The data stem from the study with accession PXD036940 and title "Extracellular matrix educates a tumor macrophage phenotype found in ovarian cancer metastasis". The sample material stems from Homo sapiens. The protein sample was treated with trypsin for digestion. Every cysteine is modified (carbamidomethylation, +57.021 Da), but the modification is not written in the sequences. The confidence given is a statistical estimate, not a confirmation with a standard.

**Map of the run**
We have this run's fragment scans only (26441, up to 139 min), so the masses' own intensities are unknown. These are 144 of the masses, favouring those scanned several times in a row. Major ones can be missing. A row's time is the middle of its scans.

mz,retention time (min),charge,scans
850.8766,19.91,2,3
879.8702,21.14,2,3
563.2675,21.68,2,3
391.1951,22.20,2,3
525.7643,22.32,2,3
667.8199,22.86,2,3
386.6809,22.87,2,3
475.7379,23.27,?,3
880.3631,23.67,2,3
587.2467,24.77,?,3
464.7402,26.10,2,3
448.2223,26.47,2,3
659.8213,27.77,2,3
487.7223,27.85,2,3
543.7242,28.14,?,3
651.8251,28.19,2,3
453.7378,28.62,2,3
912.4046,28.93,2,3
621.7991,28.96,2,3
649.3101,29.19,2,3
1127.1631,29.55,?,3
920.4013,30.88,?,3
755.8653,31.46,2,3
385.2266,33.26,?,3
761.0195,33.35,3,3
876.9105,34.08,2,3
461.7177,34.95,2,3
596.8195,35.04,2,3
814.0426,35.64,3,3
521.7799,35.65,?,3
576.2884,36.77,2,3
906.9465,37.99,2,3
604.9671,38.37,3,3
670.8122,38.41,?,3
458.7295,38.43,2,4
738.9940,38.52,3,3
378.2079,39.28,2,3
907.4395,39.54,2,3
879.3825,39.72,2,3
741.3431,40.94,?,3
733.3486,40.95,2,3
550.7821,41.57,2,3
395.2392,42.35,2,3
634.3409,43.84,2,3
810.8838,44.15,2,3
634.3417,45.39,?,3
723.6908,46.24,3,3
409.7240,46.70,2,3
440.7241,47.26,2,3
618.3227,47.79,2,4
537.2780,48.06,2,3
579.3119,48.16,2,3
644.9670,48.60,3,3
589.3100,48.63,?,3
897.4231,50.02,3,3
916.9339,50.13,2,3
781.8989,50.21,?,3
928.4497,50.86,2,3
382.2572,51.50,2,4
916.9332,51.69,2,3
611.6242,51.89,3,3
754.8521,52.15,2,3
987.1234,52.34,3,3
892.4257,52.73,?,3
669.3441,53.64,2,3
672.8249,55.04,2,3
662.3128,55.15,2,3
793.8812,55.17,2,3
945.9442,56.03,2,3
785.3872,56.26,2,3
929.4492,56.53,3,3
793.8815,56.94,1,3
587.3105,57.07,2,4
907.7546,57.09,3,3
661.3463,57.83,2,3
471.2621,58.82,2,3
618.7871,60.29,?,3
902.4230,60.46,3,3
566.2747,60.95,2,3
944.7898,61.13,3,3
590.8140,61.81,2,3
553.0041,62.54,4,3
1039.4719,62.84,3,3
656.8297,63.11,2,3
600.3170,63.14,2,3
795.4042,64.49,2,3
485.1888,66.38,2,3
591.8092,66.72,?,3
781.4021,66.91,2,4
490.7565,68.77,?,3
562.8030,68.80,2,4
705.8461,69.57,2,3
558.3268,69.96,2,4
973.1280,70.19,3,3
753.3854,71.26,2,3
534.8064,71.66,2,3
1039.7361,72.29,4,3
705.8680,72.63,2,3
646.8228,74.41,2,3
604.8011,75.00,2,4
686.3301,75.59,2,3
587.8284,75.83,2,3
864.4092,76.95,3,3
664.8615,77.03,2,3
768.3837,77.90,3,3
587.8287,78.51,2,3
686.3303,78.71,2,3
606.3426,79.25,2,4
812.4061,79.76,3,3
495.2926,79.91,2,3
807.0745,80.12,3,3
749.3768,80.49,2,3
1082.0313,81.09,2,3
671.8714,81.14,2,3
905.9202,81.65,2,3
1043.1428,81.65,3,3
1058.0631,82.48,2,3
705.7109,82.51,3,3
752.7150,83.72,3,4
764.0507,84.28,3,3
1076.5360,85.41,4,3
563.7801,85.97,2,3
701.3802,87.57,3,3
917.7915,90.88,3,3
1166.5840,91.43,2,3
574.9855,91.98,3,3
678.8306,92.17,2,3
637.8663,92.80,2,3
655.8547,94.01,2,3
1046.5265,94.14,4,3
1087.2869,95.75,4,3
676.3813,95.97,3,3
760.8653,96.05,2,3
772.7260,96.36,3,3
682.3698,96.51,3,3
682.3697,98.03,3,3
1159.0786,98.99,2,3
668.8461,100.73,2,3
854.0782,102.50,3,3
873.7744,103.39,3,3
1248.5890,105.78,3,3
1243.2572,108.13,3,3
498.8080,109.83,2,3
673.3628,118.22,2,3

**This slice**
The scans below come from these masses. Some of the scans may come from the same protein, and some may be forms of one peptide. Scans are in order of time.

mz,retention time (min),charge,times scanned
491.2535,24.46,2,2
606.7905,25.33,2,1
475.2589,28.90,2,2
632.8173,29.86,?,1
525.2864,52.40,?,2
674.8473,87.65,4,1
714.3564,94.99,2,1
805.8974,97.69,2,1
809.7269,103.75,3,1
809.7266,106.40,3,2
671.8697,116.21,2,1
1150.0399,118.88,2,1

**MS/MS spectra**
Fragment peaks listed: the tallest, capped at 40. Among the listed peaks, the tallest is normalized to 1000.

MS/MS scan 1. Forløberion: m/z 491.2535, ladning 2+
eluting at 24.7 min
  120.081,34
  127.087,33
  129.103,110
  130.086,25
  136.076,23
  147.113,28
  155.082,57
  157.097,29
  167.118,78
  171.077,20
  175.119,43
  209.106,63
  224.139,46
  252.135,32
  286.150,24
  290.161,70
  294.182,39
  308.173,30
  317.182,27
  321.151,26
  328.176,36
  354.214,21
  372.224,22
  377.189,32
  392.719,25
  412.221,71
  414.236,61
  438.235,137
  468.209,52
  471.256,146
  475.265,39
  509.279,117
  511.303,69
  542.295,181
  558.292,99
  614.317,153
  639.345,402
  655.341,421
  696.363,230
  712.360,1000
Proposed peptide: GP(+15.99)VGPSGPP(+15.99)GK
Match probability: 0.70
From: Collagen alpha-1(III) chain (COL3A1, P02461), if the peptide is right
Peak assignments: y1 147.113 | y3 317.182 | y4 414.236 | y5 471.256 | y6 558.292 | y7 655.341 | y7++ 328.176 | y8 712.360 | b2 171.077 | y1-H2O 129.103 | y1-NH3 130.086 | b3-H2O 252.135 | internal-GP-CO 127.087 | internal-GP 155.082 | internal-VG 157.097

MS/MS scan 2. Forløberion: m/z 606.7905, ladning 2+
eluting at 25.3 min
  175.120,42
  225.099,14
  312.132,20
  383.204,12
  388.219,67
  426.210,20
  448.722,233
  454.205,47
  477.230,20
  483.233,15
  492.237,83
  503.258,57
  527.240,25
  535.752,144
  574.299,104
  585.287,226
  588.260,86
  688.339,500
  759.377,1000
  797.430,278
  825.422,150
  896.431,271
Proposed peptide: (+43.01)-VSSHANAAQER
Match probability: 0.90
From: Caveolae-associated protein 3 (CAVIN3, Q969G5)
Peak assignments: y1 175.120 | y4 503.258 | y5 574.299 | y6 688.339 | y7 759.377 | y8 896.431 | y8++ 448.722 | y9++ 492.237 | y10++ 535.752 | b4 454.205 | y9-H2O++ 483.233 | y10-NH3++ 527.240 | a4 426.210 | internal-SH 225.099 | internal-SSH 312.132

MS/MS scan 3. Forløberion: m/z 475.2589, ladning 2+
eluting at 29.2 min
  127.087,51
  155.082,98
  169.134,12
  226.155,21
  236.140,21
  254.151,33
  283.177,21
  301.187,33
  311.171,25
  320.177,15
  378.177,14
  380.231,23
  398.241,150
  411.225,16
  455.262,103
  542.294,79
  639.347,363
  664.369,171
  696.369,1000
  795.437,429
Proposed peptide: GPVGPSGPPGK
Match probability: 0.99
From: Collagen alpha-1(III) chain (COL3A1, P02461)
Peak assignments: y3 301.187 | y4 398.241 | y5 455.262 | y6 542.294 | y7 639.347 | y7++ 320.177 | y8 696.369 | y9 795.437 | b2 155.082 | b3 254.151 | b4 311.171 | y3-H2O 283.177 | y4-H2O 380.231 | b3-H2O 236.140 | a2 127.087 | a3 226.155

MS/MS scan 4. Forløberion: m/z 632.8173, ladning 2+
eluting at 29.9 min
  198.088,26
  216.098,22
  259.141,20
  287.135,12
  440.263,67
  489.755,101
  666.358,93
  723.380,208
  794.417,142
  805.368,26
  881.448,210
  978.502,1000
Proposed peptide: ASGAPSAGPEPAPR
Match probability: 0.99
From: Perilipin-1 (PLIN1, O60240)
Peak assignments: y4 440.263 | y6 666.358 | y7 723.380 | y8 794.417 | y9 881.448 | y10 978.502 | y10++ 489.755 | b3 216.098 | b4 287.135 | b3-H2O 198.088 | a4 259.141

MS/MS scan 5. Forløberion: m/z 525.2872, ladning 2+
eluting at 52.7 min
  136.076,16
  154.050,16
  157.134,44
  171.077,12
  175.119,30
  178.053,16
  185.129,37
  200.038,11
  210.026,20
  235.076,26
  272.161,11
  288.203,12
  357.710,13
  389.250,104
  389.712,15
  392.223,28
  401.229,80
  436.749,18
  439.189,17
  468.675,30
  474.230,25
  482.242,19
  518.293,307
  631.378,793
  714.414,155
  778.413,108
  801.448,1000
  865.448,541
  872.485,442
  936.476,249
Proposed peptide: LASM(+15.99)LETLR
Match probability: 0.99
From: Caveolae-associated protein 3 (CAVIN3, Q969G5)
Peak assignments: y1 175.119 | y2 288.203 | y3 389.250 | y4 518.293 | y5 631.378 | y6 778.413 | y6++ 389.712 | y7 865.448 | y8 936.476 | b2 185.129 | b3 272.161 | y6-CH4SO 714.414 | y6-CH4SO++ 357.710 | y7-CH4SO 801.448 | y8-CH4SO 872.485 | a2 157.134 | internal-SM(+15.99) 235.076

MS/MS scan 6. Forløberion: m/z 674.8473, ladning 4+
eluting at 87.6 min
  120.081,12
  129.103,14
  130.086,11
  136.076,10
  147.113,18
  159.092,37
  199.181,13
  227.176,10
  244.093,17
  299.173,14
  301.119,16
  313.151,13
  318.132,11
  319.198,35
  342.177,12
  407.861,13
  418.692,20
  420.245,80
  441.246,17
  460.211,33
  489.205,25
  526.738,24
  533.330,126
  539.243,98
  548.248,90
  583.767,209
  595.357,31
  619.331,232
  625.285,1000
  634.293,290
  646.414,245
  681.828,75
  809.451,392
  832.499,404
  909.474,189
Proposed peptide: M(+15.99)VSHHN(+0.98)LTTGATLINEQWLLTTAK
Match probability: 0.75
From: Haptoglobin (HP, P00738) (or a close relative), if the peptide is right
Peak assignments: y1 147.113 | y3 319.198 | y4 420.245 | y5 533.330 | y6 646.414 | y7 832.499 | b7++ 418.692 | b10++ 548.248 | b11++ 583.767 | b12++ 634.293 | y1-H2O 129.103 | y1-NH3 130.086 | b8-H2O++ 460.211 | b10-H2O++ 539.243 | b12-H2O++ 625.285 | b13-H2O++ 681.828 | internal-LI-CO 199.181 | internal-LI 227.176 | internal-NE 244.093 | imm(W) 159.092

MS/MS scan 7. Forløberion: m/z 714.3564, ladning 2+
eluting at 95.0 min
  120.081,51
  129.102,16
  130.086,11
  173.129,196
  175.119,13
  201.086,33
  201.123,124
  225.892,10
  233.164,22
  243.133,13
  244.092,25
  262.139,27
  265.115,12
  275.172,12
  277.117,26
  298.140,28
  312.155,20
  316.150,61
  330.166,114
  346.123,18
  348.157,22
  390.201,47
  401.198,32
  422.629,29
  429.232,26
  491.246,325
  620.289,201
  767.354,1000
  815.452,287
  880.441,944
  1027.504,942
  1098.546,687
Proposed peptide: SLEAFIFETQDK
Match probability: 0.99
From: Hypoxia up-regulated protein 1 (HYOU1, Q9Y4L1)
Peak assignments: y2 262.139 | y3 390.201 | y4 491.246 | y5 620.289 | y6 767.354 | y7 880.441 | y8 1027.504 | y9 1098.546 | b2 201.123 | b3 330.166 | y1-H2O 129.102 | y1-NH3 130.086 | b3-H2O 312.155 | a2 173.129 | internal-EA 201.086 | internal-LE 243.133 | internal-QD 244.092 | internal-FE 277.117 | internal-EAF 348.157 | imm(F) 120.081

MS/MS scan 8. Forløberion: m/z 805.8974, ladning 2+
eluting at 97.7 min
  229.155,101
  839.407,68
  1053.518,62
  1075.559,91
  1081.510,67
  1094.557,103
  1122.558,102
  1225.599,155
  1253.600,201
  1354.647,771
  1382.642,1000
Proposed peptide: VSDSFFRPSVMEPI
Match probability: 0.90
From: Perilipin-1 (PLIN1, O60240)
Peak assignments: y2 229.155 | y9 1075.559 | b7 839.407 | b10 1122.558 | b11 1253.600 | b12 1382.642 | a10 1094.557 | a11 1225.599 | a12 1354.647

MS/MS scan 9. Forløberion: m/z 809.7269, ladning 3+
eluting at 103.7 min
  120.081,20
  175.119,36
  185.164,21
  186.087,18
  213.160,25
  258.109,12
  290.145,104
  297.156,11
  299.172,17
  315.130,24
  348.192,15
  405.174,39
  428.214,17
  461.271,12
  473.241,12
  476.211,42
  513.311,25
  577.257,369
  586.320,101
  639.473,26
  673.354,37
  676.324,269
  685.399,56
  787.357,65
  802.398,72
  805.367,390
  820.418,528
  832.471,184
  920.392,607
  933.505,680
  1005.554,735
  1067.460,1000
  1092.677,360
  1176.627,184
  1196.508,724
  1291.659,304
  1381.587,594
Proposed peptide: KNTEISFILGQEFDEVTADDR
Match probability: 0.99
From: Fatty acid-binding protein, adipocyte (FABP4, P15090)
Peak assignments: y1 175.119 | y2 290.145 | y3 405.174 | y4 476.211 | y5 577.257 | y6 676.324 | y7 805.367 | y8 920.392 | y9 1067.460 | y10 1196.508 | y12 1381.587 | b4 473.241 | b5 586.320 | b6 673.354 | b7 820.418 | b8 933.505 | y7-H2O 787.357 | internal-GQ 186.087 | internal-QE 258.109 | internal-LGQ 299.172 | internal-GQE 315.130 | internal-ISF 348.192 | internal-LGQE 428.214 | imm(F) 120.081

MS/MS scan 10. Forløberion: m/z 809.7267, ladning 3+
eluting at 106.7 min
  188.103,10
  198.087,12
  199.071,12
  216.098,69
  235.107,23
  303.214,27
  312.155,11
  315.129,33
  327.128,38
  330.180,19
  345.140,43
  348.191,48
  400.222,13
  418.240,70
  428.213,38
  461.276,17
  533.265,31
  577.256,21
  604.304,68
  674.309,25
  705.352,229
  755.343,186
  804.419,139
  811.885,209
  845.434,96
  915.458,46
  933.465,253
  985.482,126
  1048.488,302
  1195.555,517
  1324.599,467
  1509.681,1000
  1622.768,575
Proposed peptide: NTEISFILGQEFDEVTADDRK
Match probability: 0.99
From: Fatty acid-binding protein, adipocyte (FABP4, P15090)
Peak assignments: y2 303.214 | y3 418.240 | y4 533.265 | y5 604.304 | y6 705.352 | y7 804.419 | y8 933.465 | y9 1048.488 | y10 1195.555 | y11 1324.599 | y13 1509.681 | y13++ 755.343 | y14 1622.768 | y14++ 811.885 | y17++ 985.482 | b2 216.098 | b3 345.140 | y8-H2O 915.458 | b2-H2O 198.087 | b2-NH3 199.071 | b3-H2O 327.128 | b6-H2O 674.309 | a2 188.103 | internal-SF 235.107 | internal-GQE 315.129 | internal-ISF-H2O 330.180 | internal-ISF 348.191 | internal-LGQE 428.213 | internal-ISFI 461.276

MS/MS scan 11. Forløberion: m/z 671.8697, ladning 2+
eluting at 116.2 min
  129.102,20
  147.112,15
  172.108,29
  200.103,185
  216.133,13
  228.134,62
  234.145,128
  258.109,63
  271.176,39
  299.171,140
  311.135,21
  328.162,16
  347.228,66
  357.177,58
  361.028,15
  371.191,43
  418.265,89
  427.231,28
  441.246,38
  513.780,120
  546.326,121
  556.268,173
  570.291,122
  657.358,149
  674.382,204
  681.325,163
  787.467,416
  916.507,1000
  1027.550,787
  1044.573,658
Proposed peptide: (+43.01)-GVVQELQQAISK
Match probability: 0.85
From: Elongation factor 1-delta (EEF1D, P29692)
Peak assignments: y1 147.112 | y2 234.145 | y3 347.228 | y4 418.265 | y5 546.326 | y6 674.382 | y7 787.467 | y8 916.507 | y9 1044.573 | b2 200.103 | b3 299.171 | b4 427.231 | b5 556.268 | y1-H2O 129.102 | y2-H2O 216.133 | y6-NH3 657.358 | y9-H2O++ 513.780 | a2 172.108 | a3 271.176 | internal-VQ 228.134 | internal-QE 258.109 | internal-QQA 328.162 | internal-VQE 357.177 | internal-QEL 371.191 | internal-LQQA 441.246

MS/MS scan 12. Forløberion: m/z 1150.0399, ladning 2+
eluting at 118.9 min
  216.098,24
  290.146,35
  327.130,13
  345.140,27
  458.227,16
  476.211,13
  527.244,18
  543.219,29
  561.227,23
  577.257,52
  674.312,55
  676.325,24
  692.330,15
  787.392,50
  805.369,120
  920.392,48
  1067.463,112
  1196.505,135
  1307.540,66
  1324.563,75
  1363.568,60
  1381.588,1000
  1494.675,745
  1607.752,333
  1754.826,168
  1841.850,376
Against scan 10, this peptide measures about 128.09 Da lighter. Shared peaks include scan 10's b2 and b3. Shifted by that mass: scan 10's y3 to 290.146 (y2 here), y5 to 476.211 (y4 here), y6 to 577.257 (y5 here), y7 to 676.325 (y6 here), y8 to 805.369 (y7 here).
Proposed peptide: NTEISFILGQEFDEVTADDR
Match probability: 0.99
From: Fatty acid-binding protein, adipocyte (FABP4, P15090)
Peak assignments: y2 290.146 | y4 476.211 | y5 577.257 | y6 676.325 | y7 805.369 | y8 920.392 | y9 1067.463 | y10 1196.505 | y11 1324.563 | y12 1381.588 | y13 1494.675 | y14 1607.752 | y15 1754.826 | y16 1841.850 | b2 216.098 | b3 345.140 | b4 458.227 | b6 692.330 | y11-NH3 1307.540 | y12-H2O 1363.568 | b3-H2O 327.130 | b5-H2O 527.244 | b6-H2O 674.312 | b7-H2O 787.392

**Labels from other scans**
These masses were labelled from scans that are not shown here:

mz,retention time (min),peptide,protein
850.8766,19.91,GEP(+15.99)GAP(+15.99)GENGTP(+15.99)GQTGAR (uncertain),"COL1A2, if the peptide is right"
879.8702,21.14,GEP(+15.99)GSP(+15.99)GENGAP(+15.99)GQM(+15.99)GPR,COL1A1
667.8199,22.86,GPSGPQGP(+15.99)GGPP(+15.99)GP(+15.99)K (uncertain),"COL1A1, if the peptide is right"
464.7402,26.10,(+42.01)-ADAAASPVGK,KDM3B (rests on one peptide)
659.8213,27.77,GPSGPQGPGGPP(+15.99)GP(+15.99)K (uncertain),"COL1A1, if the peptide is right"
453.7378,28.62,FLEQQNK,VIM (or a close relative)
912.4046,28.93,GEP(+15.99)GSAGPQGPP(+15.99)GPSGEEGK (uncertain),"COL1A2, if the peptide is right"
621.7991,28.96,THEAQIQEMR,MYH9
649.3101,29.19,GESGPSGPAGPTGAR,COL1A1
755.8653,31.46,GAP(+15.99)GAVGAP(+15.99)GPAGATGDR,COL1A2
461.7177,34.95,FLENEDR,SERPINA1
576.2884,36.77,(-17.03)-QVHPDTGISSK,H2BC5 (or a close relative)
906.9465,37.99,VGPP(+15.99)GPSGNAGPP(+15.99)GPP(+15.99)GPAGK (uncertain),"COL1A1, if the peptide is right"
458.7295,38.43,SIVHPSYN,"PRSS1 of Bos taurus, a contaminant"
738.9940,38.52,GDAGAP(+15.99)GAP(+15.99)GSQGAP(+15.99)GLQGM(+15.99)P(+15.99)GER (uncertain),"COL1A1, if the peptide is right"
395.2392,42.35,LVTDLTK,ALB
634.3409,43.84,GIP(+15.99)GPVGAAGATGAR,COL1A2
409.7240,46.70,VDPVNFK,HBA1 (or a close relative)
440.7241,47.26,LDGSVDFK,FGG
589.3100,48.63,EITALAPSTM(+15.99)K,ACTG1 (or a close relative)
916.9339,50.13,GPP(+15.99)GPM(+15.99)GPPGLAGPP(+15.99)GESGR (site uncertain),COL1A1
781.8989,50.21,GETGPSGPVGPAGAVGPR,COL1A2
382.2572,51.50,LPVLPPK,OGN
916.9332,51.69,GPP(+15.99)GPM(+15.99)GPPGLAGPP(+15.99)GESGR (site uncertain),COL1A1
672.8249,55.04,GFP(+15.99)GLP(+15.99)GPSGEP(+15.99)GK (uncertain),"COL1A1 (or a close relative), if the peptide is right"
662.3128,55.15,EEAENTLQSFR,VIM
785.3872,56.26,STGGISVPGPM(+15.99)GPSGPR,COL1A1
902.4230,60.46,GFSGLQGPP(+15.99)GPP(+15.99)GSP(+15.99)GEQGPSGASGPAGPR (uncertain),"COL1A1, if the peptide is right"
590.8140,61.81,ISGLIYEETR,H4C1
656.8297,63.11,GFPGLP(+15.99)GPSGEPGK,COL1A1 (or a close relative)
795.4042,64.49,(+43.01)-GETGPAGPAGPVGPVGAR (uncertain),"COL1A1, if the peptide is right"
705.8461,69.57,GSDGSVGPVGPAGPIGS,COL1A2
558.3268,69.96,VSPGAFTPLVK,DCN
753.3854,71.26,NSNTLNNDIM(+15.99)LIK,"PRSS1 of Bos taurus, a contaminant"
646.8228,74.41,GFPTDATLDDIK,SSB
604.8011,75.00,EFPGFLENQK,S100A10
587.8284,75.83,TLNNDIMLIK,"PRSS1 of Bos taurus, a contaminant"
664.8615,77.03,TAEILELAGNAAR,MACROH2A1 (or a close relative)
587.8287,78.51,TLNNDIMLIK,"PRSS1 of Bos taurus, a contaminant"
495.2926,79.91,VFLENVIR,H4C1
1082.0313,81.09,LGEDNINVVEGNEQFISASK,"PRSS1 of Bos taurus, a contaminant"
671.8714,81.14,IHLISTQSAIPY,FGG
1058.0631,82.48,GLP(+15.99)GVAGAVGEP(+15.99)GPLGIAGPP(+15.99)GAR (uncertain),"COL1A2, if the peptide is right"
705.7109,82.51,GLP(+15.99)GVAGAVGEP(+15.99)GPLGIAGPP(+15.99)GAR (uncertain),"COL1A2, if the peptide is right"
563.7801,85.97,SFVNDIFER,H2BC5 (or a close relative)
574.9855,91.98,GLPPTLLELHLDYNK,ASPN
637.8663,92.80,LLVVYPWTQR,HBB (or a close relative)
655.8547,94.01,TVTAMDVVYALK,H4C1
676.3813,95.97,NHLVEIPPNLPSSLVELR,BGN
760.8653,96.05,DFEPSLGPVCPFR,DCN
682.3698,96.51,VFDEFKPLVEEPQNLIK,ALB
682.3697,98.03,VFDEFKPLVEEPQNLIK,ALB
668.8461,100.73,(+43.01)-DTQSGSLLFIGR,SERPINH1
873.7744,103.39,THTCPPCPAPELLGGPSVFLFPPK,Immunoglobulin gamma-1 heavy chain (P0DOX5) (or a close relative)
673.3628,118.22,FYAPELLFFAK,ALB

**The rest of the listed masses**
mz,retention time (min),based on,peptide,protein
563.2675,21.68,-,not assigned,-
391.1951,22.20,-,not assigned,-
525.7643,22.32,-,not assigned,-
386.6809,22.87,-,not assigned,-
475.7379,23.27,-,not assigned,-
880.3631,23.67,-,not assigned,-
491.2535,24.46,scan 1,GP(+15.99)VGPSGPP(+15.99)GK (uncertain),"COL3A1, if the peptide is right"
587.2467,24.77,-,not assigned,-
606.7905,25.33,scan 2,(+43.01)-VSSHANAAQER,CAVIN3
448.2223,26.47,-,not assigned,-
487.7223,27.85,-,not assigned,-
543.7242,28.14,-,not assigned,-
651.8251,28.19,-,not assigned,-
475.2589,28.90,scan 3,GPVGPSGPPGK,COL3A1
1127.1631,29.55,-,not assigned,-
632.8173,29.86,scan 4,ASGAPSAGPEPAPR,PLIN1
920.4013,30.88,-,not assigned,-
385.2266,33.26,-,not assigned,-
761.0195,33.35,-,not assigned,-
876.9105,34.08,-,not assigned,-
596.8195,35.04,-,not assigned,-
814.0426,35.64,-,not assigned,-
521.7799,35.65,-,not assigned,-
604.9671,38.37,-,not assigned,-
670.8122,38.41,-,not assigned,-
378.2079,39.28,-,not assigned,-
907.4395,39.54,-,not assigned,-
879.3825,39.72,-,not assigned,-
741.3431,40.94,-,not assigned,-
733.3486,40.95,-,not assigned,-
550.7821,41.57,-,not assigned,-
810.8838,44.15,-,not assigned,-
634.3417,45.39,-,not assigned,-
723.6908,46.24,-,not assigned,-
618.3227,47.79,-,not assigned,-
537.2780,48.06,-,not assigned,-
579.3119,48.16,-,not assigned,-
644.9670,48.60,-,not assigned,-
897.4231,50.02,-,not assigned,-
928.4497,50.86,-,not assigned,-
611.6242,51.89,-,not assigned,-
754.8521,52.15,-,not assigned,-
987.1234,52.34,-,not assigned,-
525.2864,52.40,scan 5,LASM(+15.99)LETLR,CAVIN3
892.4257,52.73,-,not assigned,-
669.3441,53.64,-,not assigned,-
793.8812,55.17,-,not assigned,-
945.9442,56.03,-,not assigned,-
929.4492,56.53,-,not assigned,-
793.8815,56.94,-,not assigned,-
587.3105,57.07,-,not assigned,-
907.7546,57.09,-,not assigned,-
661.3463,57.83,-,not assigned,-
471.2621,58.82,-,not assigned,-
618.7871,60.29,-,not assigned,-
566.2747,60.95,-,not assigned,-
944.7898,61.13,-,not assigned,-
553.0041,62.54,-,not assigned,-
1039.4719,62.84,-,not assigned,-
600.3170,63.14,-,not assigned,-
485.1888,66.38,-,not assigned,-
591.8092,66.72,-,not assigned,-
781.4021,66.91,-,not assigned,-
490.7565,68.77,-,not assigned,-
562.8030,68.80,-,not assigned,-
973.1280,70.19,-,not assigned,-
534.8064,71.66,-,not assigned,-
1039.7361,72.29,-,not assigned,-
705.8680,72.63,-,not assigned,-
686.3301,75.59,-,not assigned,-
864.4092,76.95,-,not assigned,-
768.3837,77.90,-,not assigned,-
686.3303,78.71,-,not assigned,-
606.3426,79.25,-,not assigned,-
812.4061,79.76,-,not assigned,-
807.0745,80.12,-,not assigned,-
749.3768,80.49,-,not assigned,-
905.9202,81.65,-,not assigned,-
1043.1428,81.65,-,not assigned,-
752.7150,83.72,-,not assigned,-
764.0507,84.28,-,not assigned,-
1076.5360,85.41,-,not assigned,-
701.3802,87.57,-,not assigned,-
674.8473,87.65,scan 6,M(+15.99)VSHHN(+0.98)LTTGATLINEQWLLTTAK (uncertain),"HP (or a close relative), if the peptide is right"
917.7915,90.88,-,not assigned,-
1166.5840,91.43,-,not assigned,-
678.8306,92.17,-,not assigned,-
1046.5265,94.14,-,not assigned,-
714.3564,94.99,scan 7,SLEAFIFETQDK,HYOU1
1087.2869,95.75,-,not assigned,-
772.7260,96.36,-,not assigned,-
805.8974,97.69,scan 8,VSDSFFRPSVMEPI,PLIN1
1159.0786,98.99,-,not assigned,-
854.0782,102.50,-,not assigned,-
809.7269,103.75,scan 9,KNTEISFILGQEFDEVTADDR,FABP4
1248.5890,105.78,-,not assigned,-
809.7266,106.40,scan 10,NTEISFILGQEFDEVTADDRK,FABP4
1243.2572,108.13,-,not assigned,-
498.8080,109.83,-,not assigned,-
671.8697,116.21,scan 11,(+43.01)-GVVQELQQAISK,EEF1D
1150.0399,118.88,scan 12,NTEISFILGQEFDEVTADDR,FABP4

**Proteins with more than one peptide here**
- Scans 2 and 5: 2 peptides of Caveolae-associated protein 3 (CAVIN3, Q969G5). These scans cover residues 32-40 and 88-98 of its 261 residues.
- Scans 4 and 8: 2 peptides of Perilipin-1 (PLIN1, O60240). These scans cover residues 435-448 and 496-509 of its 522 residues.
- Scans 9, 10 and 12: 3 peptides of Fatty acid-binding protein, adipocyte (FABP4, P15090). These scans cover residues 59-80 of its 132 residues.